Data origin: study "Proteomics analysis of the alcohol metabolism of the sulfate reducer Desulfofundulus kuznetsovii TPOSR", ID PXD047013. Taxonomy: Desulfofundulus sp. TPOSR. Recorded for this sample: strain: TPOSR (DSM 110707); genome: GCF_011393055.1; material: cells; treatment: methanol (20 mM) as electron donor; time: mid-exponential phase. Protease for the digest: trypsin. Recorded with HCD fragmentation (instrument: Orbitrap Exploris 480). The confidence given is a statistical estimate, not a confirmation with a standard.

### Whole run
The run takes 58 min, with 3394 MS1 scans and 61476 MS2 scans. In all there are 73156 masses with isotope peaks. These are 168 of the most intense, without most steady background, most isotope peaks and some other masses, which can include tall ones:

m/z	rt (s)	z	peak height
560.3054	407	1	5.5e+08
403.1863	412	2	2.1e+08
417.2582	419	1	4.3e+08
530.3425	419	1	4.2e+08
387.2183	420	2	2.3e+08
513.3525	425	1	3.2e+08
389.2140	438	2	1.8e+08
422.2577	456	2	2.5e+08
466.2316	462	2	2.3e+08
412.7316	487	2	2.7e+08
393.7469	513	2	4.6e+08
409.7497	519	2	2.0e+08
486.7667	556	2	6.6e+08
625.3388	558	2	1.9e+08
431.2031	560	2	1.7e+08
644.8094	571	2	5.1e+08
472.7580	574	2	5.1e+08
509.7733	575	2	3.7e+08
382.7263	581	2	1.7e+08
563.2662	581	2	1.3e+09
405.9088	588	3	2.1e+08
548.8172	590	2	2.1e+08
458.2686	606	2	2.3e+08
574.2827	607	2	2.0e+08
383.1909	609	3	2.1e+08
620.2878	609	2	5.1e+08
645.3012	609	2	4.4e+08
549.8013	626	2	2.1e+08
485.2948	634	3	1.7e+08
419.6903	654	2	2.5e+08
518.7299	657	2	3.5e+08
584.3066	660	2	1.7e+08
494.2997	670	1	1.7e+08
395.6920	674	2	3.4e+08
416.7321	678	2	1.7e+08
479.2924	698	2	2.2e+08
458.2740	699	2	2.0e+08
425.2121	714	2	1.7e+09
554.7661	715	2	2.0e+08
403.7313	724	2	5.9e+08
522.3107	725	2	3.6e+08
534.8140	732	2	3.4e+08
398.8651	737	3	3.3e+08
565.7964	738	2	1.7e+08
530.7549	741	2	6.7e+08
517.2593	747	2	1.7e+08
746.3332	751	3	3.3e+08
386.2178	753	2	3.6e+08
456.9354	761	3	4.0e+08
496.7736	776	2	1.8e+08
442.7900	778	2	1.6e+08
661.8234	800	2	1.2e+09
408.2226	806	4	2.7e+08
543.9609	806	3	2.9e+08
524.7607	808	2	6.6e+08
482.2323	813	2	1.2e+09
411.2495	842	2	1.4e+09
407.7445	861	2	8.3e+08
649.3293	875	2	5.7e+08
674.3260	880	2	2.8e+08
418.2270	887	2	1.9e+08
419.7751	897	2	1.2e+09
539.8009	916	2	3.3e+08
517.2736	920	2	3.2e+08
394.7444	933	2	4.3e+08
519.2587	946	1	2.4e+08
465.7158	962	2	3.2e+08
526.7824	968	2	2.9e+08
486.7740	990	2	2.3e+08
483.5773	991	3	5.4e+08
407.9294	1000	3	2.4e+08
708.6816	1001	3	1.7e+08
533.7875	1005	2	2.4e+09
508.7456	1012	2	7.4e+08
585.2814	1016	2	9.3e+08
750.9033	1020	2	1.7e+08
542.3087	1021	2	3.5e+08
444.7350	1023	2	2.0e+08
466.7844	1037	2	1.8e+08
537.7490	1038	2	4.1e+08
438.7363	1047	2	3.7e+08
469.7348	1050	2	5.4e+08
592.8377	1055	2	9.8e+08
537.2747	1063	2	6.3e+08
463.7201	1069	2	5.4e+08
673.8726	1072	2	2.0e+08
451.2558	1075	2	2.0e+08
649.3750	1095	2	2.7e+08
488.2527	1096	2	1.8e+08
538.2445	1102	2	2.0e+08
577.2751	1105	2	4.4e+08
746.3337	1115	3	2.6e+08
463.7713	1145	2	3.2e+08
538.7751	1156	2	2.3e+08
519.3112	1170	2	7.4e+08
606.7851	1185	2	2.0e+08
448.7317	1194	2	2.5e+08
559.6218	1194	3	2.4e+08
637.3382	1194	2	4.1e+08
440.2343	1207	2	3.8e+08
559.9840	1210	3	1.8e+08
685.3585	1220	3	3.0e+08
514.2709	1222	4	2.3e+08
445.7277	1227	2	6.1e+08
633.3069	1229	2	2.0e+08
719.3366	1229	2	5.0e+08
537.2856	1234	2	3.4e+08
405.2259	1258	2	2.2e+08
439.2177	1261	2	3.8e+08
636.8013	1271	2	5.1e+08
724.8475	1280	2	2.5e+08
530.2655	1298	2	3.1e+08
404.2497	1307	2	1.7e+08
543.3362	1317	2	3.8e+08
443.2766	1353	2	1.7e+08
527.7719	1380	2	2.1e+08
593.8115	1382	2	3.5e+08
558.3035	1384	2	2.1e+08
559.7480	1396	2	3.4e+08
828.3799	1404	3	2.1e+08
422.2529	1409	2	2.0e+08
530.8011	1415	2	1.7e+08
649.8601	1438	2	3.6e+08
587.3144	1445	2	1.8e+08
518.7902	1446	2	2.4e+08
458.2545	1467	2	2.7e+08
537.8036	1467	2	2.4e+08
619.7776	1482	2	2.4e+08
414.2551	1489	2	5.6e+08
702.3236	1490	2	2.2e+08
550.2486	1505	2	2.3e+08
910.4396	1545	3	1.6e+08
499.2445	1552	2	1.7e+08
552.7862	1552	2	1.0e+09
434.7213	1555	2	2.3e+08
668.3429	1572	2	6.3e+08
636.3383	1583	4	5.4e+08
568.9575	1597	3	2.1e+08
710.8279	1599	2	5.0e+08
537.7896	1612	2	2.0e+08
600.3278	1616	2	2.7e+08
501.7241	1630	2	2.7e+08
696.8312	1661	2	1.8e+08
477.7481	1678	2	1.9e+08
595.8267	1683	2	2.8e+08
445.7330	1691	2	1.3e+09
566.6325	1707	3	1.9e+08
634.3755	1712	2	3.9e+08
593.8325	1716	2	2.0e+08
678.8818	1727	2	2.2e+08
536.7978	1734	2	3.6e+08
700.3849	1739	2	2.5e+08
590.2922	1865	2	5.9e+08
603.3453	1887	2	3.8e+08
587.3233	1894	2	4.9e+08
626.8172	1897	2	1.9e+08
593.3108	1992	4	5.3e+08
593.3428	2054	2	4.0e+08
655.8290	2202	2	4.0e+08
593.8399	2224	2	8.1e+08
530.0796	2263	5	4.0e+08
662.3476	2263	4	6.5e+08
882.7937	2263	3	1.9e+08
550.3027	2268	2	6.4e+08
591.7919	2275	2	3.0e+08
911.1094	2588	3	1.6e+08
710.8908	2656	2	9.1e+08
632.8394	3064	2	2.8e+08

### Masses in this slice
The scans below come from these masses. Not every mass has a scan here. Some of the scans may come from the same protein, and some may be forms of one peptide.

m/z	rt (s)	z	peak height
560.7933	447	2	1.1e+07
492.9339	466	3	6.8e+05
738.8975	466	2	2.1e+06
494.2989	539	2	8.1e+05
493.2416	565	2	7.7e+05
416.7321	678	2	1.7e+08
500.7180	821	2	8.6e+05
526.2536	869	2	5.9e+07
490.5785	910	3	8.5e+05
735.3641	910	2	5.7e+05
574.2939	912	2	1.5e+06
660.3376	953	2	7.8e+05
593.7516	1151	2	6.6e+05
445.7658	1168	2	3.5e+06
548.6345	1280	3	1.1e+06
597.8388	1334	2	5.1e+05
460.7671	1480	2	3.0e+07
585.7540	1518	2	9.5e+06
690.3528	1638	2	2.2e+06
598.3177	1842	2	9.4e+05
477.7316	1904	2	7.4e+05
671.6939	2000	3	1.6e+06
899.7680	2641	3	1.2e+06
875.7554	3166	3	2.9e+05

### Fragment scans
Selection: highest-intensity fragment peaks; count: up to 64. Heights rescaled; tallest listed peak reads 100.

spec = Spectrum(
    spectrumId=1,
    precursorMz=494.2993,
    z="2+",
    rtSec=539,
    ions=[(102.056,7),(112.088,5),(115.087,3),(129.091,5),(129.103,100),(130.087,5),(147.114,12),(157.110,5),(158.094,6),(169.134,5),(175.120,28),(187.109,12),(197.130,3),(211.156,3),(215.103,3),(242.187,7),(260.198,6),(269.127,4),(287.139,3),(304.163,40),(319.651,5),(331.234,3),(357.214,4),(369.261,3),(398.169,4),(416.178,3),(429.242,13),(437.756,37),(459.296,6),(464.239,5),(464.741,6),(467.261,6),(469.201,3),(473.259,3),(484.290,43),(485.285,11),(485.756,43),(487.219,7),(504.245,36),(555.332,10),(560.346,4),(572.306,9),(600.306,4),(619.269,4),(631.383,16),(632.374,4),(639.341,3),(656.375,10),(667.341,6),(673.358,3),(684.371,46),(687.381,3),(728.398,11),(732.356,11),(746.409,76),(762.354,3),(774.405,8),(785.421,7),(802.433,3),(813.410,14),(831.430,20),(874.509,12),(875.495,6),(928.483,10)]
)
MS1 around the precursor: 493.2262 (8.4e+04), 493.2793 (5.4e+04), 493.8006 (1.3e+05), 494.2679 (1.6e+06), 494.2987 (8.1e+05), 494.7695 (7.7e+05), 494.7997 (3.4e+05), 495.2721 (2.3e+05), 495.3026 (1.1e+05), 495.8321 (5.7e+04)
Matched peaks:
| m/z | ion |
|---|---|
| 129.10 | y(1)-H2O |
| 746.41 | y(8) |
| 437.76 | y(9)^2 |
| 631.38 | y(7) |
| 429.24 | y(9)-NH3^2 |
| 147.11 | y(1) |
| 874.51 | y(9) |
| 485.29 | precursor-H2O^2 |
| 728.40 | b(8) |
| 242.19 | b(2) |
| 260.20 | y(2) |
| 459.30 | y(5) |
| 130.09 | y(1)-NH3 |
| 357.21 | b(3) |
| 560.35 | y(6) |
| 331.23 | y(3) |
| 639.34 | b(7)-H2O |
Best match: IKDATGAALK [almost certain, 99%]
Source protein: Putative adenylylsulfate reductase-associated electron transfer protein QmoB (SAMN02745219_03060, A0A1M6L585, Desulfofundulus thermosubterraneus)

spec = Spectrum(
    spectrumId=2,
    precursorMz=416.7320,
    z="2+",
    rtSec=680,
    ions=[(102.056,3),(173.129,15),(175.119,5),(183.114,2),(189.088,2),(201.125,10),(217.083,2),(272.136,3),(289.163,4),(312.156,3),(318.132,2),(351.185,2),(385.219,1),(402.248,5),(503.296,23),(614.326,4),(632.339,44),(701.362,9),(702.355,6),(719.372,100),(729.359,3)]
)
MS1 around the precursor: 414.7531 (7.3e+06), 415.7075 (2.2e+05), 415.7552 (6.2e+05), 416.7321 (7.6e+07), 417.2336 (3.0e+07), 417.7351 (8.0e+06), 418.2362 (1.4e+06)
Matched peaks:
| m/z | ion |
|---|---|
| 719.37 | y(6) |
| 632.34 | y(5) |
| 503.30 | y(4) |
| 173.13 | a(2) |
| 201.13 | b(2) |
| 701.36 | y(6)-H2O |
| 402.25 | y(3) |
| 175.12 | y(1) |
| 614.33 | y(5)-H2O |
| 289.16 | y(2) |
| 102.06 | E immonium |
| 272.14 | y(2)-NH3 |
| 312.16 | b(3)-H2O |
| 183.11 | b(2)-H2O |
| 351.19 | y(6)-H2O^2 |
| 318.13 | int SET |
| 217.08 | int SE |
| 189.09 | int SE-CO |
| 385.22 | y(3)-NH3 |
Best match: ISETLNR [almost certain, 99%]
Source protein: Putative adenylylsulfate reductase-associated electron transfer protein QmoB (SAMN02745219_03060, A0A1M6L585, Desulfofundulus thermosubterraneus)

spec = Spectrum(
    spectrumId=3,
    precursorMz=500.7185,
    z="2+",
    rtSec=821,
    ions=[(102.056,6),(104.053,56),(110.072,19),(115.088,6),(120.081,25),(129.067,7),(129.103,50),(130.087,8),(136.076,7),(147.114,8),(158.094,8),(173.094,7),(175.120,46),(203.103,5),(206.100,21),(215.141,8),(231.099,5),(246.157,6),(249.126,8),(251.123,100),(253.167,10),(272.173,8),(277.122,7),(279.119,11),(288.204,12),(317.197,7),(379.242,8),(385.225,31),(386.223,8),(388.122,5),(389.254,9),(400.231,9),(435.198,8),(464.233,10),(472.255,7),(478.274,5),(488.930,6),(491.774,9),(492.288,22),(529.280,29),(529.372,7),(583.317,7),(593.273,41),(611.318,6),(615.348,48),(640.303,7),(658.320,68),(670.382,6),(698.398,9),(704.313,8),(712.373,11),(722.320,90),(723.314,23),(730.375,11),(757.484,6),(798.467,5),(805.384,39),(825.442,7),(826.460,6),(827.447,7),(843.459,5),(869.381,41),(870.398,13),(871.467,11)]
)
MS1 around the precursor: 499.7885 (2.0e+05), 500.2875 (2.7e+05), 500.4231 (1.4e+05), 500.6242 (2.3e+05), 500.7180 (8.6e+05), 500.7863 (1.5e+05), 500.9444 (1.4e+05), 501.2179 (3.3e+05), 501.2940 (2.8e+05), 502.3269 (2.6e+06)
Matched peaks:
| m/z | ion |
|---|---|
| 251.12 | a(2) |
| 722.32 | y(6) |
| 658.32 | y(6)-CH4SO |
| 104.05 | M immonium |
| 175.12 | y(1) |
| 869.38 | y(7) |
| 593.27 | y(5) |
| 805.38 | y(7)-CH4SO |
| 529.28 | y(5)-CH4SO |
| 120.08 | F immonium |
| 279.12 | b(2) |
| 464.23 | y(4) |
| 400.23 | y(4)-CH4SO |
| 158.09 | y(1)-NH3 |
| 249.13 | int FE-CO |
| 435.20 | y(7)^2 |
| 704.31 | y(6)-H2O |
| 277.12 | int FE |
| 317.20 | y(3) |
| 246.16 | y(2) |
| 102.06 | E immonium |
Best match: MFEEM[+15.9949]AAR [almost certain, 99%]
Source protein: Putative adenylylsulfate reductase-associated electron transfer protein QmoB (SAMN02745219_03060, A0A1M6L585, Desulfofundulus thermosubterraneus)

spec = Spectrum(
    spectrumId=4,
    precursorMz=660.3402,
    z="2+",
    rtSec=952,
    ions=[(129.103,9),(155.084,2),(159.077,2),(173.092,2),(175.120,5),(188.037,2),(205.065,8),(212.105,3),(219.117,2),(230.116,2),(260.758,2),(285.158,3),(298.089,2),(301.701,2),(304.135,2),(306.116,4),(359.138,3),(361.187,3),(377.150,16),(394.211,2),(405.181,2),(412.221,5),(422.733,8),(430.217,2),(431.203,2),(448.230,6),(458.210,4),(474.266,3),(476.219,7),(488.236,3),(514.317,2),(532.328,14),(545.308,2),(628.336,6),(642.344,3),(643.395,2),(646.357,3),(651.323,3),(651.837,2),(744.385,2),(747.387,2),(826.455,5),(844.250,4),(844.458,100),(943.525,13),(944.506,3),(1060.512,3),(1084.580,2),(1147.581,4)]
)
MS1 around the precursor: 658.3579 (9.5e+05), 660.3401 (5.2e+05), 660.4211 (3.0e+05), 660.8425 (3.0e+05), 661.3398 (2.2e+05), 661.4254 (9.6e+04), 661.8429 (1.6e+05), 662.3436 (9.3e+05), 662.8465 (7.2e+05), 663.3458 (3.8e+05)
Matched peaks:
| m/z | ion |
|---|---|
| 844.46 | y(8) |
| 377.15 | b(4) |
| 943.53 | y(9) |
| 422.73 | y(8)^2 |
| 205.07 | int GM[+15.9949] |
| 476.22 | b(5) |
| 628.34 | y(6)-H2O |
| 412.22 | b(5)-CH4SO |
| 826.46 | y(8)-H2O |
| 175.12 | y(1) |
| 1147.58 | y(11) |
| 306.12 | int TGM[+15.9949] |
| 458.21 | b(5)-H2O |
| 359.14 | b(4)-H2O |
| 361.19 | y(3) |
| 646.36 | y(6) |
| 651.32 | precursor-H2O^2 |
| 212.11 | b(3)-H2O |
| 474.27 | y(4) |
| 304.14 | int GM[+15.9949]V |
| 405.18 | int TGM[+15.9949]V |
| 545.31 | y(5) |
| 173.09 | b(2) |
| 230.12 | b(3) |
| 155.08 | b(2)-H2O |
| 159.08 | int TG |
Best match: ATGM[+15.9949]VPTTAIGER [almost certain, 99%]
Source protein: Putative adenylylsulfate reductase-associated electron transfer protein QmoB (SAMN02745219_03060, A0A1M6L585, Desulfofundulus thermosubterraneus)

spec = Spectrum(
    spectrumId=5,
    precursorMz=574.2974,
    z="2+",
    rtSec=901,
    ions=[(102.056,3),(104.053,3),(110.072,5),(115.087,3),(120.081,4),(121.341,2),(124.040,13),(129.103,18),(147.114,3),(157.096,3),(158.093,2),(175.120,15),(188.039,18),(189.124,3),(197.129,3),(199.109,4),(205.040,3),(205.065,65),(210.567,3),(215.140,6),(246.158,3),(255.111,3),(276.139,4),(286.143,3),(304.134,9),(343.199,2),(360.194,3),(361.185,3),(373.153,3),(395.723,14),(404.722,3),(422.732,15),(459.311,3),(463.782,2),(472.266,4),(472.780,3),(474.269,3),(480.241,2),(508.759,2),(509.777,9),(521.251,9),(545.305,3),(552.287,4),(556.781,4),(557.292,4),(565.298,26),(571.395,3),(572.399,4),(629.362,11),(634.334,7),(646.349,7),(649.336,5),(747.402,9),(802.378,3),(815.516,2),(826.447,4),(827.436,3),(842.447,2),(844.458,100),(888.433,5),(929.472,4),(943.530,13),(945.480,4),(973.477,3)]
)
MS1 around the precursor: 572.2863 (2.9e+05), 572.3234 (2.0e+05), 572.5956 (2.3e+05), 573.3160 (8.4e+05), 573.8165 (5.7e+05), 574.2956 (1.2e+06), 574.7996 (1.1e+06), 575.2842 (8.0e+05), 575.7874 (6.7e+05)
Relative to scan 4, this peptide measures about 172.09 Da lighter. Shared peaks include scan 4's y(1), y(3), y(4), y(5), y(6), y(8), y(8)^2 and y(9). Moved by the same mass: scan 4's b(4) to 205.07 (b(2) here), b(5) to 304.13 (b(3) here).
Matched peaks:
| m/z | ion |
|---|---|
| 844.46 | y(8) |
| 205.07 | b(2) |
| 422.73 | y(8)^2 |
| 175.12 | y(1) |
| 943.53 | y(9) |
| 304.13 | b(3) |
| 747.40 | y(7) |
| 646.35 | y(6) |
| 826.45 | y(8)-H2O |
| 945.48 | a(10) |
| 199.11 | int PT |
| 472.27 | y(9)^2 |
| 276.14 | a(3) |
| 104.05 | M immonium |
| 197.13 | int VP |
| 973.48 | b(10) |
| 102.06 | E immonium |
| 827.44 | y(8)-NH3 |
| 545.31 | y(5) |
| 361.19 | y(3) |
| 474.27 | y(4) |
| 158.09 | y(1)-NH3 |
| 343.20 | int TAIG |
Best match: GM[+15.9949]VPTTAIGER [almost certain, 99%]
Source protein: Putative adenylylsulfate reductase-associated electron transfer protein QmoB (SAMN02745219_03060, A0A1M6L585, Desulfofundulus thermosubterraneus)

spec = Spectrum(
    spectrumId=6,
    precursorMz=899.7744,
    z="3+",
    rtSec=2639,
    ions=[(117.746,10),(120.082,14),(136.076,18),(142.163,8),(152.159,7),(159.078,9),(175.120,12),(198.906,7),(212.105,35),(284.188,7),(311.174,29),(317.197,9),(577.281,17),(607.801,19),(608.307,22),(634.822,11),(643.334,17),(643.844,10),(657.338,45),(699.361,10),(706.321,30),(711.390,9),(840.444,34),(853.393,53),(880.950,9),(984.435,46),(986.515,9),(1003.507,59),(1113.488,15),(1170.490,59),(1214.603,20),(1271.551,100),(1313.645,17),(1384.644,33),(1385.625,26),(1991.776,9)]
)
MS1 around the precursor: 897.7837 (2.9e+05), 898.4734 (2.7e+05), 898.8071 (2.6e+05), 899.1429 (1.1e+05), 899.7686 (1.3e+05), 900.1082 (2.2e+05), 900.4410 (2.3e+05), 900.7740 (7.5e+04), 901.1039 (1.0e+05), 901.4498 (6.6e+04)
Matched peaks:
| m/z | ion |
|---|---|
| 1271.55 | y(11) |
| 1003.51 | b(9) |
| 1170.49 | y(10) |
| 853.39 | y(7) |
| 984.44 | y(8) |
| 657.34 | b(12)^2 |
| 212.11 | int PN |
| 840.44 | b(8) |
| 1384.64 | y(12) |
| 706.32 | y(6) |
| 311.17 | int PNV |
| 608.31 | b(11)^2 M+1 |
| 1214.60 | b(11) |
| 607.80 | b(11)^2 |
| 136.08 | Y immonium |
| 577.28 | y(5) |
| 1113.49 | y(9) |
| 120.08 | F immonium |
| 175.12 | y(1) |
| 159.08 | int TG |
| 317.20 | y(3) |
Best match: LSHLGFGQYPNVITGEMFEEMAAR [almost certain, 99%]
Source protein: Putative adenylylsulfate reductase-associated electron transfer protein QmoB (SAMN02745219_03060, A0A1M6L585, Desulfofundulus thermosubterraneus)

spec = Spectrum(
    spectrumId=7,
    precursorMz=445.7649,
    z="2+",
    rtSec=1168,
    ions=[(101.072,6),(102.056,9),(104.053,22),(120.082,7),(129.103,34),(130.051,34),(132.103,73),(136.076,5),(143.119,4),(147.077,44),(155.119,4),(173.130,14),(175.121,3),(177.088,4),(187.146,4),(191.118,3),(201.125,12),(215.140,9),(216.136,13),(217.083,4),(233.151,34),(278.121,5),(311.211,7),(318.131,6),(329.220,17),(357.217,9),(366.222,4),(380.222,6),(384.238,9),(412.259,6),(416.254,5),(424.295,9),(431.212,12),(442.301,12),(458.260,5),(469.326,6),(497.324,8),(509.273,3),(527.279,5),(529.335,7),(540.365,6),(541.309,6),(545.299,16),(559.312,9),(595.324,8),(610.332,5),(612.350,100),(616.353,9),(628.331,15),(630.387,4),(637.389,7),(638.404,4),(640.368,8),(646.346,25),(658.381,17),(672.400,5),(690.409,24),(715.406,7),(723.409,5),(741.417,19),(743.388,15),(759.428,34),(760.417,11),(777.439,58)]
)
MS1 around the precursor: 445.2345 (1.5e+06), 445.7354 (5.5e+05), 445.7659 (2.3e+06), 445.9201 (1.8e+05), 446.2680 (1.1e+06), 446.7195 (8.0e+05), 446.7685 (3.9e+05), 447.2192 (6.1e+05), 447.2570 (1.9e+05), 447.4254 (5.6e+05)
Matched peaks:
| m/z | ion |
|---|---|
| 132.10 | y(1) |
| 777.44 | y(7) |
| 759.43 | b(7) |
| 233.15 | y(2) |
| 690.41 | y(6) |
| 741.42 | b(7)-H2O |
| 658.38 | b(6) |
| 329.22 | b(3) |
| 173.13 | a(2) |
| 216.14 | int SK |
| 442.30 | b(4) |
| 431.21 | y(4)-H2O |
| 201.13 | b(2) |
| 760.42 | y(7)-NH3 |
| 215.14 | y(2)-H2O |
| 102.06 | E immonium |
| 424.30 | b(4)-H2O |
| 640.37 | b(6)-H2O |
| 311.21 | b(3)-H2O |
| 529.34 | b(5) |
| 318.13 | int SET |
| 380.22 | b(7)^2 |
| 416.25 | int SKIS |
| 672.40 | y(6)-H2O |
| 458.26 | int KISE |
| 217.08 | int SE |
| 630.39 | a(6) |
Best match: LSKISETL [almost certain, 99%]
Source protein: Putative adenylylsulfate reductase-associated electron transfer protein QmoB (SAMN02745219_03060, A0A1M6L585, Desulfofundulus thermosubterraneus)

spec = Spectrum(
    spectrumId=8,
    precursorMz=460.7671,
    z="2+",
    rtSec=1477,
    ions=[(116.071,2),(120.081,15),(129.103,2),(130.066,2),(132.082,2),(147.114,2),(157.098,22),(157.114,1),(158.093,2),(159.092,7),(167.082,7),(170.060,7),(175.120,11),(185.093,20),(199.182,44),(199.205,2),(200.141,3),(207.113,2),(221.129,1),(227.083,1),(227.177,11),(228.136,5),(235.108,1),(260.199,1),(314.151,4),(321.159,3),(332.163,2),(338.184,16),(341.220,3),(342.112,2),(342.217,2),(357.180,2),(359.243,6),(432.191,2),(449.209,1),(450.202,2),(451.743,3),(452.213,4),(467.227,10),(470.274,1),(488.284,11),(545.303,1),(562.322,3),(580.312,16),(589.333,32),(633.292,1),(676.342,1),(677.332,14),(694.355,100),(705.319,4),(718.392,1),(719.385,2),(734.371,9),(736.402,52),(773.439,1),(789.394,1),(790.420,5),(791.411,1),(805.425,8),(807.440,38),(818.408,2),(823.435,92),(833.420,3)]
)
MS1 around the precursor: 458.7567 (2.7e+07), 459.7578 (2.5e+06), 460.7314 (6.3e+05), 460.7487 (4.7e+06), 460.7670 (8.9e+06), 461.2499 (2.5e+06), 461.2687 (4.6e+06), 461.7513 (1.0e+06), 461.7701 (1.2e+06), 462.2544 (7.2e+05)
Matched peaks:
| m/z | ion |
|---|---|
| 694.36 | y(5) |
| 199.18 | a(2) |
| 807.44 | y(6) |
| 338.18 | y(2) |
| 580.31 | y(4) |
| 677.33 | y(5)-NH3 |
| 227.18 | b(2) |
| 175.12 | y(1) |
| 467.23 | y(3) |
| 790.42 | y(6)-NH3 |
| 228.14 | int LN |
| 341.22 | b(3) |
| 200.14 | int LN-CO |
| 321.16 | y(2)-NH3 |
| 357.18 | int NLE |
| 158.09 | y(1)-NH3 |
| 450.20 | y(3)-NH3 |
| 676.34 | y(5)-H2O |
Best match: ILNLEYR [almost certain, 99%]
Source protein: Putative adenylylsulfate reductase-associated electron transfer protein QmoB (SAMN02745219_03060, A0A1M6L585, Desulfofundulus thermosubterraneus)

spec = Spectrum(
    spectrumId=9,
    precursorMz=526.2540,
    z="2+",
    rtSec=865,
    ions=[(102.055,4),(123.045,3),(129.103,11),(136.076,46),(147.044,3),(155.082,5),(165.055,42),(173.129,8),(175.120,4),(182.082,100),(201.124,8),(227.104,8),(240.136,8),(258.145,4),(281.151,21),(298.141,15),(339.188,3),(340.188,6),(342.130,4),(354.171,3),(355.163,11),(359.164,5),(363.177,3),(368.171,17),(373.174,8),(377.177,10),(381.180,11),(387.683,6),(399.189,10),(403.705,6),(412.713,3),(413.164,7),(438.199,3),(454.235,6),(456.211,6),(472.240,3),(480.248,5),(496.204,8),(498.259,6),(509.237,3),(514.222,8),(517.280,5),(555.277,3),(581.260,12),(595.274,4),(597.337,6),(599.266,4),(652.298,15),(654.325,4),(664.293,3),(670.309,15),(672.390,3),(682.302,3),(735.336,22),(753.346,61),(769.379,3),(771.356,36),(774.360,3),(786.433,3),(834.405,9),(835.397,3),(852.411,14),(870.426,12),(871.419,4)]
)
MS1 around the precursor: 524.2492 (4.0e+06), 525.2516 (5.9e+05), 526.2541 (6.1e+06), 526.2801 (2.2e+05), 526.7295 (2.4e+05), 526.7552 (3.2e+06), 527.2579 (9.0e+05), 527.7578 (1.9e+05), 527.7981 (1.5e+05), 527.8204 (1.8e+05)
Matched peaks:
| m/z | ion |
|---|---|
| 182.08 | y(1) |
| 753.35 | b(7)-H2O |
| 136.08 | Y immonium |
| 771.36 | b(7) |
| 281.15 | y(2) |
| 652.30 | b(6)-H2O |
| 670.31 | b(6) |
| 298.14 | int PEA |
| 852.41 | b(8)-H2O |
| 581.26 | b(5)-H2O |
| 870.43 | b(8) |
| 355.16 | b(3)-H2O |
| 377.18 | b(7)-H2O^2 |
| 399.19 | int PEAT |
| 227.10 | b(4)-NH3^2 |
| 373.17 | b(3) |
| 240.14 | b(2)-H2O |
| 173.13 | int TV-CO |
| 201.12 | int TV |
| 498.26 | int PEATV |
| 342.13 | int DPE |
| 102.06 | a(1) |
| 599.27 | b(5) |
| 258.15 | b(2) |
Best match: EKDPEATVY [almost certain, 99%]
Source protein: Putative adenylylsulfate reductase-associated electron transfer protein QmoB (SAMN02745219_03060, A0A1M6L585, Desulfofundulus thermosubterraneus)

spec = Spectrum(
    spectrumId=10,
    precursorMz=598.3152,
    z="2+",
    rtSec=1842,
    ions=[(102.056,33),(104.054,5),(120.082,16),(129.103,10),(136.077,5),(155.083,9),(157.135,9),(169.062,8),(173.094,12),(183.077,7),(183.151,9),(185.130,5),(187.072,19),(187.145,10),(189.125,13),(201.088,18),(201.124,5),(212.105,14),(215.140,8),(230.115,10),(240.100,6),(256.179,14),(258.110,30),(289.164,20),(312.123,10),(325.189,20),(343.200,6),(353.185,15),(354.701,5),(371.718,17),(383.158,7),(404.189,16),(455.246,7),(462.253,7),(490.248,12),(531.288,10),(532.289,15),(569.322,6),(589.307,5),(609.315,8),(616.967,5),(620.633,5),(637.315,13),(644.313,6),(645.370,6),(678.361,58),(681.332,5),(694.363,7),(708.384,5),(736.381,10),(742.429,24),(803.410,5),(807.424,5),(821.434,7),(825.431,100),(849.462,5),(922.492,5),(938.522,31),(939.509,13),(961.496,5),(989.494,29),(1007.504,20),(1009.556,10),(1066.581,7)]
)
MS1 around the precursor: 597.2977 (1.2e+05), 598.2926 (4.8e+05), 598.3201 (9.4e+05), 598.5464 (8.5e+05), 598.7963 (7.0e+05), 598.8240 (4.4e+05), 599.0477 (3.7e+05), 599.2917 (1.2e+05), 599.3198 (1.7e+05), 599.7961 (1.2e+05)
Matched peaks:
| m/z | ion |
|---|---|
| 825.43 | y(7) |
| 678.36 | y(6) |
| 102.06 | a(1) |
| 938.52 | y(8) |
| 258.11 | b(3) |
| 989.49 | b(9)-H2O |
| 1007.50 | b(9) |
| 187.07 | b(2) |
| 120.08 | F immonium |
| 353.19 | b(4)-H2O |
| 189.13 | y(2) |
| 490.25 | int FRGE |
| 531.29 | y(5) |
| 230.12 | a(3) |
| 1009.56 | y(9) |
| 157.14 | int AL-CO |
| 169.06 | b(2)-H2O |
| 1066.58 | y(10) |
| 821.43 | b(7) |
| 240.10 | b(3)-H2O |
| 807.42 | y(7)-H2O |
| 185.13 | int AL |
| 589.31 | precursor-H2O^2 |
Best match: EGALFFRGEVA [almost certain, 99%]
Source protein: Putative adenylylsulfate reductase-associated electron transfer protein QmoB (SAMN02745219_03060, A0A1M6L585, Desulfofundulus thermosubterraneus)

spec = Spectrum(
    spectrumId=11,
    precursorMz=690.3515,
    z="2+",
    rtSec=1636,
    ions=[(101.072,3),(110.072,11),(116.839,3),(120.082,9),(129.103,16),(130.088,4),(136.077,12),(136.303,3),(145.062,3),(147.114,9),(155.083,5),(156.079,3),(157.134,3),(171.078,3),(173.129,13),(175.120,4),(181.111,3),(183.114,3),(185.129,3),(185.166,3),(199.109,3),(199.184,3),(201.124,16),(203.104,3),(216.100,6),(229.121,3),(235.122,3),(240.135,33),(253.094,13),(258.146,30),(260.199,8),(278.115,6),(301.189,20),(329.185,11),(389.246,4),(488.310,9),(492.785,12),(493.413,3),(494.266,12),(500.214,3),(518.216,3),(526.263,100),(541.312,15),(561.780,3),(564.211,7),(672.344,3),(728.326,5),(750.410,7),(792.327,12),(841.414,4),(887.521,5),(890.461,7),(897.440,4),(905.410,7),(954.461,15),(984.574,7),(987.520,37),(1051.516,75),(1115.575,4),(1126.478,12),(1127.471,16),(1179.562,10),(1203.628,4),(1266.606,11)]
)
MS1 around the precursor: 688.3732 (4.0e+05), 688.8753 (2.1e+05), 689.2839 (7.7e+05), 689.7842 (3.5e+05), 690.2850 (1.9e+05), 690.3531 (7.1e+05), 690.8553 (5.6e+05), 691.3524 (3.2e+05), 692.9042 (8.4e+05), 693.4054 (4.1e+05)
Matched peaks:
| m/z | ion |
|---|---|
| 526.26 | y(9)^2 |
| 1051.52 | y(9) |
| 987.52 | y(9)-CH4SO |
| 240.14 | b(3)-H2O |
| 258.15 | b(3) |
| 301.19 | a(4) |
| 201.12 | b(2) |
| 129.10 | y(1)-H2O |
| 954.46 | y(8) |
| 173.13 | a(2) |
| 494.27 | y(9)-CH4SO^2 |
| 1266.61 | y(12) |
| 329.19 | b(4) |
| 1179.56 | y(11) |
| 120.08 | F immonium |
| 147.11 | y(1) |
| 488.31 | y(4) |
| 260.20 | y(2) |
| 890.46 | y(8)-CH4SO |
| 750.41 | y(6) |
| 564.21 | int PGM[+15.9949]FD |
| 216.10 | int SGA |
| 155.08 | int PG |
| 897.44 | y(7) |
| 130.09 | y(1)-NH3 |
| 1115.58 | y(11)-CH4SO |
| 389.25 | y(3) |
| 183.11 | b(2)-H2O |
| 561.78 | y(10)^2 |
| 145.06 | int SG |
| 229.12 | int VQ[+0.9840] |
Best match: ISGAPGM[+15.9949]FDVQ[+0.9840]IK [almost certain, 99%]
Source protein: Putative adenylylsulfate reductase-associated electron transfer protein QmoB (SAMN02745219_03060, A0A1M6L585, Desulfofundulus thermosubterraneus)

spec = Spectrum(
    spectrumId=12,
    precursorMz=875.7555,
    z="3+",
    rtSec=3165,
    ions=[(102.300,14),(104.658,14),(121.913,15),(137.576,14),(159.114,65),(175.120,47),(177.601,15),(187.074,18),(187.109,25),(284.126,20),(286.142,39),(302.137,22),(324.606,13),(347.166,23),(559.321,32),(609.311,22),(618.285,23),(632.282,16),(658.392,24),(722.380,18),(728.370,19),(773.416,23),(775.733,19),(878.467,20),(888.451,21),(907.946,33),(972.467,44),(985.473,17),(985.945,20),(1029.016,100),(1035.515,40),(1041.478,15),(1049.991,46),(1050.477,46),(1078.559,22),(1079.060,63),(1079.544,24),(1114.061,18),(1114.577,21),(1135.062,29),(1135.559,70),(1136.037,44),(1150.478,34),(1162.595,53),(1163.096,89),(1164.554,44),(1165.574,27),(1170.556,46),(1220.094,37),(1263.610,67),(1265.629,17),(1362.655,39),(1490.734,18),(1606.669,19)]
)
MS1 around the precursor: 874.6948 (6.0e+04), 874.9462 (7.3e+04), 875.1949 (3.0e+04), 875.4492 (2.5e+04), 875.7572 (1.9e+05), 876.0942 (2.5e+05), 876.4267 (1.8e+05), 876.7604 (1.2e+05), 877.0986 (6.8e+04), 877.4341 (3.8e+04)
Matched peaks:
| m/z | ion |
|---|---|
| 1135.56 | y(21)^2 M+1 |
| 1263.61 | y(11) |
| 175.12 | y(1) |
| 1170.56 | y(22)^2 |
| 1049.99 | y(19)^2 |
| 1164.55 | y(10) |
| 1035.52 | y(9) |
| 286.14 | b(3) |
| 1220.09 | y(23)^2 |
| 1150.48 | b(12) |
| 559.32 | y(5) |
| 1135.06 | y(21)^2 |
| 658.39 | y(6) |
| 773.42 | y(7) |
| 347.17 | y(3) |
| 888.45 | y(8) |
| 187.07 | b(2) |
| 985.47 | y(18)^2 |
| 1041.48 | y(19)-NH3^2 |
Best match: GEVAGIEEDGGNLVVEFDDVLVGDR with a sodium ion in place of a proton (+21.982 Da); the site is not settled [highly likely, 90%]
Source protein: Putative adenylylsulfate reductase-associated electron transfer protein QmoB (SAMN02745219_03060, A0A1M6L585, Desulfofundulus thermosubterraneus)

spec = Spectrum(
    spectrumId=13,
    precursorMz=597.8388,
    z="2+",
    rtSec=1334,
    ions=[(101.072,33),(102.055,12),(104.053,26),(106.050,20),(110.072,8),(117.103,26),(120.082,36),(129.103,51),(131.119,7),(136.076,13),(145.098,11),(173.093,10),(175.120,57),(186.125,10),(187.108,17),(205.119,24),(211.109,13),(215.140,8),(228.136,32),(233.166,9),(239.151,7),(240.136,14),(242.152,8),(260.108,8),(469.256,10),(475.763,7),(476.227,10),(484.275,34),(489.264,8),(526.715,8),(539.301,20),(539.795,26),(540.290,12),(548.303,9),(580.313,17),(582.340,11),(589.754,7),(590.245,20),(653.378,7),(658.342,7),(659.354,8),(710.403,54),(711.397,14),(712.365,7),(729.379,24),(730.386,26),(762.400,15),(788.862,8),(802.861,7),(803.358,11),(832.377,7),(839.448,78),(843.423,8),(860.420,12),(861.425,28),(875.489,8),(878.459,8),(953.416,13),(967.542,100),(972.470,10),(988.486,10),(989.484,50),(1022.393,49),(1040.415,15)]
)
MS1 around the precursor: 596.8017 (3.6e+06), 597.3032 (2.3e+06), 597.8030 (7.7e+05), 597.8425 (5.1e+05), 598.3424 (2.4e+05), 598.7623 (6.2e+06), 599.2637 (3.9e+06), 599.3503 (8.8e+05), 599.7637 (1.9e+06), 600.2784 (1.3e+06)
Matched peaks:
| m/z | ion |
|---|---|
| 967.54 | y(8) |
| 839.45 | y(7) |
| 175.12 | y(1) |
| 710.40 | y(6) |
| 120.08 | F immonium |
| 484.28 | y(8)^2 |
| 101.07 | Q immonium |
| 228.14 | b(2) |
| 539.80 | y(9)-NH3^2 |
| 539.30 | y(9)-H2O^2 |
| 211.11 | b(2)-NH3 |
| 102.06 | E immonium |
| 582.34 | y(4) |
| 469.26 | y(3) |
| 548.30 | y(9)^2 |
| 242.15 | int GAL |
| 475.76 | y(8)-NH3^2 |
| 653.38 | y(5) |
Best match: VQKEGALFFR [almost certain, 99%]
Source protein: Putative adenylylsulfate reductase-associated electron transfer protein QmoB (SAMN02745219_03060, A0A1M6L585, Desulfofundulus thermosubterraneus)

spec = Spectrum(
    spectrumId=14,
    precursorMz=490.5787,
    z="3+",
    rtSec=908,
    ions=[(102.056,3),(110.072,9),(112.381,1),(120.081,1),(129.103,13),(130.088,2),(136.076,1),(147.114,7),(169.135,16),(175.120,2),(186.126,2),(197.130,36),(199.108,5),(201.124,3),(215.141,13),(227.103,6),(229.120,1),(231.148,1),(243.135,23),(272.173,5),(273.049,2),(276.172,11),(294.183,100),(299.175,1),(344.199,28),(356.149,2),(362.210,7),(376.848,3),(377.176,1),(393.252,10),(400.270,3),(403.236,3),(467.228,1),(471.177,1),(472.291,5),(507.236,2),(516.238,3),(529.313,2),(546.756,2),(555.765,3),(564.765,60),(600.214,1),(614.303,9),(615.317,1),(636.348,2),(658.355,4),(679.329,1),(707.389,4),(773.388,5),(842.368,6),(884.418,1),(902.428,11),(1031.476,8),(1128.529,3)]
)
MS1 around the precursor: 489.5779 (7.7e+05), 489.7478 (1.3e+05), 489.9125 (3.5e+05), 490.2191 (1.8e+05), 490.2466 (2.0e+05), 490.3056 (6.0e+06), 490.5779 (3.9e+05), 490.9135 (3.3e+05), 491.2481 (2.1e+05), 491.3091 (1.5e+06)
Matched peaks:
| m/z | ion |
|---|---|
| 564.77 | y(9)^2 |
| 243.14 | b(2) |
| 215.14 | a(2) |
| 902.43 | y(7) |
| 614.30 | y(10)^2 |
| 1031.48 | y(8) |
| 773.39 | y(6) |
| 272.17 | y(2) |
| 658.36 | y(5) |
| 1128.53 | y(9) |
| 376.85 | y(9)^3 |
| 400.27 | y(3) |
| 516.24 | y(8)^2 |
| 102.06 | E immonium |
| 555.77 | y(9)-H2O^2 |
| 175.12 | y(1) |
| 529.31 | y(4) |
| 356.15 | int PEE |
| 507.24 | y(8)-H2O^2 |
| 884.42 | y(7)-H2O |
| 471.18 | int PEED |
| 679.33 | b(6)-H2O |
Best match: IEVPEEDEEKPR [almost certain, 99%]
Source protein: Putative adenylylsulfate reductase-associated electron transfer protein QmoB (SAMN02745219_03060, A0A1M6L585, Desulfofundulus thermosubterraneus)

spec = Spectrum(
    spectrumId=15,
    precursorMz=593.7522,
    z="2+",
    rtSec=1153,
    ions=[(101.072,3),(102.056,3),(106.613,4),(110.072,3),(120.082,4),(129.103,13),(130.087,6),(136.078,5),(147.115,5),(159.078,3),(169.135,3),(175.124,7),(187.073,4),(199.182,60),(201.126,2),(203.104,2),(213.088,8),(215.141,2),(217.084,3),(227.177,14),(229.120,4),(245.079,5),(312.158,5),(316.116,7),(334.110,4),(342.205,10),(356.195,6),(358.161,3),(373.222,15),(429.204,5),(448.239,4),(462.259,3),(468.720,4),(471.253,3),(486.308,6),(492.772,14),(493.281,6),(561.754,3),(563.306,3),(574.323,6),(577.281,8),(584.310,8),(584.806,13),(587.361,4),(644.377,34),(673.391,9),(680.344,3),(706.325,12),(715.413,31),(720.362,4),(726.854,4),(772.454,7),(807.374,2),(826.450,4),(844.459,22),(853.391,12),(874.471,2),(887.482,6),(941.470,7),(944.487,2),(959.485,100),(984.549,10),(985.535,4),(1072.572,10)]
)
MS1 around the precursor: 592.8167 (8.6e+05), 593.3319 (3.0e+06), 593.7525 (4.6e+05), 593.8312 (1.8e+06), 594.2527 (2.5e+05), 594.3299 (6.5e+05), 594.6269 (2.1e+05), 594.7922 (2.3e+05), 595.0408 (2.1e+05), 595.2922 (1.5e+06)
Relative to scan 6, this peptide measures about 1510.81 Da lighter. Shared peaks include scan 6's y(5), y(6) and y(7).
Matched peaks:
| m/z | ion |
|---|---|
| 853.39 | y(7) |
| 706.33 | y(6) |
| 577.28 | y(5) |
| 187.07 | b(2) |
| 120.08 | F immonium |
| 334.11 | b(3) |
| 448.24 | y(4) |
| 159.08 | a(2) |
| 102.06 | E immonium |
| 561.75 | precursor-CH4SO^2 |
Best match: GEM[+15.9949]FEEMAAR [more likely than not, 80%]
Source protein: Putative adenylylsulfate reductase-associated electron transfer protein QmoB (SAMN02745219_03060, A0A1M6L585, Desulfofundulus thermosubterraneus), if the peptide is right

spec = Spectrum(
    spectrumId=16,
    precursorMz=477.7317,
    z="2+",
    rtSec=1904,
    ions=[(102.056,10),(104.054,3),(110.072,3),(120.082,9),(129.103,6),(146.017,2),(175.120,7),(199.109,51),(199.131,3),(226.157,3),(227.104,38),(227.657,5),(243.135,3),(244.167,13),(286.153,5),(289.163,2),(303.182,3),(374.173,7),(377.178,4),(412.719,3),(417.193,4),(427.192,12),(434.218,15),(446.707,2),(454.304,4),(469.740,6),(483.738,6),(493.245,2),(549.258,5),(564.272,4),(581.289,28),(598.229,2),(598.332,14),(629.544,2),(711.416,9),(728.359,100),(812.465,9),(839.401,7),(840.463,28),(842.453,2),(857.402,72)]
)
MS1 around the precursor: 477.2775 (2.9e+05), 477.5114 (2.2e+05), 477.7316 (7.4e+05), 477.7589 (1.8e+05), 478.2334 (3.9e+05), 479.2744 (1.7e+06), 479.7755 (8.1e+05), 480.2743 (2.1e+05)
Matched peaks:
| m/z | ion |
|---|---|
| 728.36 | y(5) |
| 857.40 | y(6) |
| 199.11 | a(2) |
| 227.10 | b(2) |
| 581.29 | y(4) |
| 434.22 | y(3) |
| 102.06 | E immonium |
| 120.08 | F immonium |
| 374.17 | b(3) |
| 175.12 | y(1) |
| 286.15 | y(2)-NH3 |
| 417.19 | y(3)-NH3 |
| 303.18 | y(2) |
| 104.05 | M immonium |
Best match: PEFFMQR [almost certain, 99%]
Source protein: Putative adenylylsulfate reductase-associated electron transfer protein QmoB (SAMN02745219_03060, A0A1M6L585, Desulfofundulus thermosubterraneus)

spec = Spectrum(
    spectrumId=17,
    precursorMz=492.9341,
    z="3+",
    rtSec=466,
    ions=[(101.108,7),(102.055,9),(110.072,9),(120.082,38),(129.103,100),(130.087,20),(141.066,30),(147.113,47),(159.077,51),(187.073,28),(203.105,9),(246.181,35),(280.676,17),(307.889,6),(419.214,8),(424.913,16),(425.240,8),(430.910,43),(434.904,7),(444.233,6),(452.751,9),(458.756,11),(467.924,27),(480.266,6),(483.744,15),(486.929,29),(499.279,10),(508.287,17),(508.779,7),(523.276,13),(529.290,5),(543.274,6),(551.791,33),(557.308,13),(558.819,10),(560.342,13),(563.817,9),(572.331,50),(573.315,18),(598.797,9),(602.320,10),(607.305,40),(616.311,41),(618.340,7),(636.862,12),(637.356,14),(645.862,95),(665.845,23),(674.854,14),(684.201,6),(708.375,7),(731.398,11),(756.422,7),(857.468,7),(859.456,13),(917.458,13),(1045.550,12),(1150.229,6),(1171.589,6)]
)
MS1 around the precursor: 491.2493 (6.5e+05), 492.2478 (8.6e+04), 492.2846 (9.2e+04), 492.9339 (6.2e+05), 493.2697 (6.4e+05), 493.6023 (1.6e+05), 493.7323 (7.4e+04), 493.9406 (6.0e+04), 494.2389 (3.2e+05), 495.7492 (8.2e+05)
Matched peaks:
| m/z | ion |
|---|---|
| 129.10 | y(1)-H2O |
| 645.86 | y(11)^2 |
| 159.08 | a(2) |
| 572.33 | y(10)^2 |
| 147.11 | y(1) |
| 430.91 | y(11)^3 |
| 616.31 | b(11)^2 |
| 607.31 | b(11)-H2O^2 |
| 120.08 | F immonium |
| 246.18 | y(2) |
| 551.79 | b(10)^2 |
| 486.93 | precursor-H2O^3 |
| 187.07 | b(2) |
| 665.85 | b(12)^2 |
| 130.09 | y(1)-NH3 |
| 280.68 | y(5)^2 |
| 508.29 | y(9)^2 |
| 637.36 | y(11)-NH3^2 |
| 560.34 | y(5) |
| 917.46 | b(8) |
| 859.46 | y(8) |
| 636.86 | y(11)-H2O^2 |
| 499.28 | y(9)-H2O^2 |
| 102.06 | E immonium |
| 563.82 | y(10)-NH3^2 |
| 618.34 | b(5) |
| 101.11 | K immonium |
| 543.27 | b(10)-NH3^2 |
| 444.23 | b(4)-H2O |
Best match: GEFKRPSDGKEVK [almost certain, 99%]
Source protein: Putative adenylylsulfate reductase-associated electron transfer protein QmoB (SAMN02745219_03060, A0A1M6L585, Desulfofundulus thermosubterraneus)

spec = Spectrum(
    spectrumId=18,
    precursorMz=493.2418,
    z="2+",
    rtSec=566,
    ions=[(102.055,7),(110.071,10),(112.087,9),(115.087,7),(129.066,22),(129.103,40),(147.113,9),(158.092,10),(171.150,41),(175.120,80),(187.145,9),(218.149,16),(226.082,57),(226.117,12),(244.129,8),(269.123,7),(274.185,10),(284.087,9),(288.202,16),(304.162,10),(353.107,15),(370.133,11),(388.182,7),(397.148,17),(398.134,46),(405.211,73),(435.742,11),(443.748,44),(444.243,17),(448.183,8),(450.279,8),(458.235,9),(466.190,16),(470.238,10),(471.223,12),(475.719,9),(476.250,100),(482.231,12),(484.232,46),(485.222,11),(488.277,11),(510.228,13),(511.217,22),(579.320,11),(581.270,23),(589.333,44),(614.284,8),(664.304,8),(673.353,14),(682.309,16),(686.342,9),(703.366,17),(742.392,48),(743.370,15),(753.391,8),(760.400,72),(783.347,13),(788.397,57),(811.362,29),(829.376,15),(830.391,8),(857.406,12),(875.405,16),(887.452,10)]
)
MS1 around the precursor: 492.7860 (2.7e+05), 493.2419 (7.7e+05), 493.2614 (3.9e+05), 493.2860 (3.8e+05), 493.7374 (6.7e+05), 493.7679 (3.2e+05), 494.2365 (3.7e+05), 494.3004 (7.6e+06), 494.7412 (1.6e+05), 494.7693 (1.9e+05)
Matched peaks:
| m/z | ion |
|---|---|
| 476.25 | y(4) |
| 175.12 | y(1) |
| 405.21 | y(3) |
| 760.40 | y(7) |
| 226.08 | b(2) |
| 742.39 | y(7)-H2O |
| 484.23 | precursor-H2O^2 |
| 589.33 | y(5) |
| 811.36 | b(8) |
| 581.27 | b(6) |
| 397.15 | b(4) |
| 743.37 | y(7)-NH3 |
| 510.23 | b(5) |
| 857.41 | y(8)-NH3 |
| 158.09 | y(1)-NH3 |
| 304.16 | y(2) |
| 112.09 | R-NH3 immonium |
| 686.34 | y(6)-NH3 |
| 458.24 | y(4)-H2O |
| 664.30 | b(7)-H2O |
| 102.06 | E immonium |
| 388.18 | y(3)-NH3 |
Best match: [-17.0265]-QNGNLATER [almost certain, 99%]
Source protein: Putative adenylylsulfate reductase-associated electron transfer protein QmoB (SAMN02745219_03060, A0A1M6L585, Desulfofundulus thermosubterraneus)

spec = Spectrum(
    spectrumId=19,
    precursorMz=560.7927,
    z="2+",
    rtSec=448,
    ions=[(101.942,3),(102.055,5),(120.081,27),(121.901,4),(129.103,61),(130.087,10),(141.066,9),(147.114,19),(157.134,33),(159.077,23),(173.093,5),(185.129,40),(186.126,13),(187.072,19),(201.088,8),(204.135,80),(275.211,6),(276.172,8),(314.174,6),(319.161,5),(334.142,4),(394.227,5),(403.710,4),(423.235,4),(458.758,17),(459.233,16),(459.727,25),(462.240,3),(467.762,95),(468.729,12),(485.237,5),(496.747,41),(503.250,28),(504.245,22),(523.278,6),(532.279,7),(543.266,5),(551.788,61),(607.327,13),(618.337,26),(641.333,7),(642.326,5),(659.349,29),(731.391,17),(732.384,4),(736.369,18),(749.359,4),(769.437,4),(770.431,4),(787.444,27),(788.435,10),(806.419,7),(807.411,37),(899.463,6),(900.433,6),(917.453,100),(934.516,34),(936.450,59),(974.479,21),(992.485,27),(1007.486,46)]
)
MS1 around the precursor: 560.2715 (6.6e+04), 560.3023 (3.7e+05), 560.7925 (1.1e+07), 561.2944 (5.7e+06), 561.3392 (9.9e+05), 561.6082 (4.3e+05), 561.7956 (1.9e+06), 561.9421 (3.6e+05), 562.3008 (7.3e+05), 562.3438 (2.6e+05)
Relative to scan 17, the neutral mass is about 356.21 Da lighter. Recurring here: that scan's b(2), b(5), b(8) and y(1). Shifted by that mass, divided by the ion's charge: scan 17's y(5) to 204.14 (y(2) here), y(8) to 503.25 (y(5) here), y(10)^2 to 394.23 (y(7)^2 here), y(11)^2 to 467.76 (y(8)^2 here).
Matched peaks:
| m/z | ion |
|---|---|
| 917.45 | b(8) |
| 467.76 | y(8)^2 |
| 204.14 | y(2) |
| 129.10 | y(1)-H2O |
| 551.79 | precursor-H2O^2 |
| 934.52 | y(8) |
| 659.35 | y(6) |
| 503.25 | y(5) |
| 120.08 | F immonium |
| 787.44 | y(7) |
| 618.34 | b(5) |
| 159.08 | a(2) |
| 974.48 | b(9) |
| 187.07 | b(2) |
| 147.11 | y(1) |
| 458.76 | y(8)-H2O^2 |
| 459.23 | b(8)^2 |
| 186.13 | y(2)-H2O |
| 130.09 | y(1)-NH3 |
| 276.17 | int FK |
| 641.33 | y(6)-H2O |
| 532.28 | y(9)^2 |
| 900.43 | b(8)-NH3 |
| 523.28 | y(9)-H2O^2 |
| 394.23 | y(7)^2 |
| 642.33 | y(6)-NH3 |
| 102.06 | E immonium |
| 485.24 | y(5)-H2O |
| 319.16 | y(3) |
| 334.14 | b(3) |
| 769.44 | y(7)-H2O |
| 770.43 | y(7)-NH3 |
| 462.24 | b(4) |
Best match: GEFKRPSDGK [almost certain, 99%]
Source protein: Putative adenylylsulfate reductase-associated electron transfer protein QmoB (SAMN02745219_03060, A0A1M6L585, Desulfofundulus thermosubterraneus)

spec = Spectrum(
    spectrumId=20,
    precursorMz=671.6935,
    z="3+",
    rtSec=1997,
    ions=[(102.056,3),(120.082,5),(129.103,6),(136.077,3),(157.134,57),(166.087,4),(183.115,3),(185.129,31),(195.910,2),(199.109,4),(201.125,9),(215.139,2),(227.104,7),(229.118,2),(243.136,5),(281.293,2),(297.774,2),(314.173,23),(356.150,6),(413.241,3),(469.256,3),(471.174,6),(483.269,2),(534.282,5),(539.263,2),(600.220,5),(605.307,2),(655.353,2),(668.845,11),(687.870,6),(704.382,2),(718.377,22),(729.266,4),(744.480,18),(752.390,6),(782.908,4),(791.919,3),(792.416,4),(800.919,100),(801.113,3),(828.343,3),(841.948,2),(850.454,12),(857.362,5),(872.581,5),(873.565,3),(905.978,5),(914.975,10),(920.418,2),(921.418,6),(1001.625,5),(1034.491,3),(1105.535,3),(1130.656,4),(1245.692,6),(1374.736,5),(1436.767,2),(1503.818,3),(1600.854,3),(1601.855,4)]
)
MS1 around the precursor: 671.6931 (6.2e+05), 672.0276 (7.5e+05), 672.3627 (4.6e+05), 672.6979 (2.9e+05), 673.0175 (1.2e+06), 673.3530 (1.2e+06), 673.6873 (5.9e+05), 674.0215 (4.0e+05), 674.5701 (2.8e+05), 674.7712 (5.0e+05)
Matched peaks:
| m/z | ion |
|---|---|
| 800.92 | y(13)^2 |
| 157.13 | a(2) |
| 185.13 | b(2) |
| 314.17 | b(3) |
| 744.48 | y(6) |
| 850.45 | y(14)^2 |
| 914.98 | y(15)^2 |
| 201.13 | int EV-CO |
| 227.10 | int PE |
| 687.87 | y(11)^2 |
| 471.17 | int PEED |
| 1245.69 | y(10) |
| 752.39 | y(12)^2 |
| 356.15 | int PEE |
| 872.58 | y(7) |
| 905.98 | y(15)-H2O^2 |
| 600.22 | int PEEDE |
| 1001.63 | y(8) |
| 1374.74 | y(11) |
| 120.08 | F immonium |
| 243.14 | int IE |
| 1130.66 | y(9) |
| 729.27 | int PEEDEE |
| 166.09 | y(1) |
| 199.11 | int PE-CO |
| 792.42 | y(13)-H2O^2 M+1 |
| 791.92 | y(13)-H2O^2 |
| 102.06 | E immonium |
| 413.24 | b(4) |
| 229.12 | int EV |
| 215.14 | int IE-CO |
| 841.95 | y(14)-NH3^2 |
Best match: AIEVPEEDEEKPRILVF [almost certain, 99%]
Source protein: Putative adenylylsulfate reductase-associated electron transfer protein QmoB (SAMN02745219_03060, A0A1M6L585, Desulfofundulus thermosubterraneus)

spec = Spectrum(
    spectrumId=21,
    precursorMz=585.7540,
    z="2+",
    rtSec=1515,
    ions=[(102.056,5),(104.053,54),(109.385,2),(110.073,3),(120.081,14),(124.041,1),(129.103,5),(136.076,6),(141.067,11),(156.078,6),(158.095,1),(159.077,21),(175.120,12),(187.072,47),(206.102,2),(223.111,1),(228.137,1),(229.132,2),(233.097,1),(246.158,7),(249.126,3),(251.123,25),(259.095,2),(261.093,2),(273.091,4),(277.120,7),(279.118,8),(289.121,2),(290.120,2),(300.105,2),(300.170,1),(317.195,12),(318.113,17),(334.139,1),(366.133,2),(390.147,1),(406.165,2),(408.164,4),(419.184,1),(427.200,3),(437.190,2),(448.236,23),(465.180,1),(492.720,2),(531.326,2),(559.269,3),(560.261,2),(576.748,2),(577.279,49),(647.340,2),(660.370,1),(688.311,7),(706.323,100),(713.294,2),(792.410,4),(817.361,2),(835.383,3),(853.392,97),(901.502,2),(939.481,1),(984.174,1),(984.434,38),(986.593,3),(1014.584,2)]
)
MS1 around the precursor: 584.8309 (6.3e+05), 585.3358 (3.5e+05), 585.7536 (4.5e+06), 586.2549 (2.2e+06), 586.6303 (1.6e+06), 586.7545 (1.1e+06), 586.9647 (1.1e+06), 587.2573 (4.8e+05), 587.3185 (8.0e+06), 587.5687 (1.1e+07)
Compared with scan 6, the neutral mass is about 1526.81 Da lighter. Shared peaks include scan 6's y(1), y(3), y(5), y(6), y(7) and y(8).
Matched peaks:
| m/z | ion |
|---|---|
| 706.32 | y(6) |
| 853.39 | y(7) |
| 104.05 | M immonium |
| 577.28 | y(5) |
| 187.07 | b(2) |
| 984.43 | y(8) |
| 251.12 | int MF-CO |
| 448.24 | y(4) |
| 159.08 | a(2) |
| 318.11 | b(3) |
| 120.08 | F immonium |
| 175.12 | y(1) |
| 317.20 | y(3) |
| 279.12 | int MF |
| 246.16 | y(2) |
| 277.12 | int FE |
| 688.31 | y(6)-H2O |
| 102.06 | E immonium |
| 408.16 | int EMF |
| 835.38 | y(7)-H2O |
| 559.27 | y(5)-H2O |
| 249.13 | int FE-CO |
| 427.20 | y(7)^2 |
| 300.11 | b(3)-H2O |
| 290.12 | a(3) |
| 406.17 | int FEE |
| 576.75 | precursor-H2O^2 |
| 437.19 | a(4) |
| 492.72 | y(8)^2 |
| 261.09 | int EM |
| 259.10 | int EE |
| 229.13 | y(2)-NH3 |
| 390.15 | int EMF-H2O |
| 158.10 | y(1)-NH3 |
| 300.17 | y(3)-NH3 |
| 233.10 | int EM-CO |
| 465.18 | b(4) |
Best match: GEMFEEMAAR [almost certain, 99%]
Source protein: Putative adenylylsulfate reductase-associated electron transfer protein QmoB (SAMN02745219_03060, A0A1M6L585, Desulfofundulus thermosubterraneus)

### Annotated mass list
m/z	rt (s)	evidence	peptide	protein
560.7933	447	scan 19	GEFKRPSDGK	Putative adenylylsulfate reductase-associated electron transfer protein QmoB (A0A1M6L585)
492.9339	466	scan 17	GEFKRPSDGKEVK	Putative adenylylsulfate reductase-associated electron transfer protein QmoB (A0A1M6L585)
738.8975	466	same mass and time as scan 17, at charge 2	GEFKRPSDGKEVK	Putative adenylylsulfate reductase-associated electron transfer protein QmoB (A0A1M6L585)
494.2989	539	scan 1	IKDATGAALK	Putative adenylylsulfate reductase-associated electron transfer protein QmoB (A0A1M6L585)
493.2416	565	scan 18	[-17.0265]-QNGNLATER	Putative adenylylsulfate reductase-associated electron transfer protein QmoB (A0A1M6L585)
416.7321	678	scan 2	ISETLNR	Putative adenylylsulfate reductase-associated electron transfer protein QmoB (A0A1M6L585)
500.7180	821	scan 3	MFEEM[+15.9949]AAR	Putative adenylylsulfate reductase-associated electron transfer protein QmoB (A0A1M6L585)
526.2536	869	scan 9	EKDPEATVY	Putative adenylylsulfate reductase-associated electron transfer protein QmoB (A0A1M6L585)
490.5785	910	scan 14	IEVPEEDEEKPR	Putative adenylylsulfate reductase-associated electron transfer protein QmoB (A0A1M6L585)
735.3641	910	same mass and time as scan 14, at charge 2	IEVPEEDEEKPR	Putative adenylylsulfate reductase-associated electron transfer protein QmoB (A0A1M6L585)
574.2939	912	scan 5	GM[+15.9949]VPTTAIGER	Putative adenylylsulfate reductase-associated electron transfer protein QmoB (A0A1M6L585)
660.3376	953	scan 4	ATGM[+15.9949]VPTTAIGER	Putative adenylylsulfate reductase-associated electron transfer protein QmoB (A0A1M6L585)
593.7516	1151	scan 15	GEM[+15.9949]FEEMAAR (uncertain)	Putative adenylylsulfate reductase-associated electron transfer protein QmoB (A0A1M6L585), if the peptide is right
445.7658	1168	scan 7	LSKISETL	Putative adenylylsulfate reductase-associated electron transfer protein QmoB (A0A1M6L585)
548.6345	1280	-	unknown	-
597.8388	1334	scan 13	VQKEGALFFR	Putative adenylylsulfate reductase-associated electron transfer protein QmoB (A0A1M6L585)
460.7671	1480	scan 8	ILNLEYR	Putative adenylylsulfate reductase-associated electron transfer protein QmoB (A0A1M6L585)
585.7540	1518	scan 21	GEMFEEMAAR	Putative adenylylsulfate reductase-associated electron transfer protein QmoB (A0A1M6L585)
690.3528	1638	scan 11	ISGAPGM[+15.9949]FDVQ[+0.9840]IK	Putative adenylylsulfate reductase-associated electron transfer protein QmoB (A0A1M6L585)
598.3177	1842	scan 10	EGALFFRGEVA	Putative adenylylsulfate reductase-associated electron transfer protein QmoB (A0A1M6L585)
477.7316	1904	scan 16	PEFFMQR	Putative adenylylsulfate reductase-associated electron transfer protein QmoB (A0A1M6L585)
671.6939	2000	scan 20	AIEVPEEDEEKPRILVF	Putative adenylylsulfate reductase-associated electron transfer protein QmoB (A0A1M6L585)
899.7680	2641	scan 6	LSHLGFGQYPNVITGEMFEEMAAR	Putative adenylylsulfate reductase-associated electron transfer protein QmoB (A0A1M6L585)
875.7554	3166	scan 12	GEVAGIEEDGGNLVVEFDDVLVGDR, carrying a sodium ion in place of a proton (+21.982 Da) at an undetermined site	Putative adenylylsulfate reductase-associated electron transfer protein QmoB (A0A1M6L585)

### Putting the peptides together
- Scans 1, 2, 3, 4, 5, 6, 7, 8, 9, 10, 11, 12, 13, 14, 16, 17, 18, 19, 20 and 21: 20 peptides of Putative adenylylsulfate reductase-associated electron transfer protein QmoB (SAMN02745219_03060, A0A1M6L585, Desulfofundulus thermosubterraneus). These scans cover residues 219-240, 258-294, 330-338, 357-391, 403-415, 439-445, 490-499, 523-529, 591-607 and 684-693 of its 736 residues. Scan 15 may belong here too.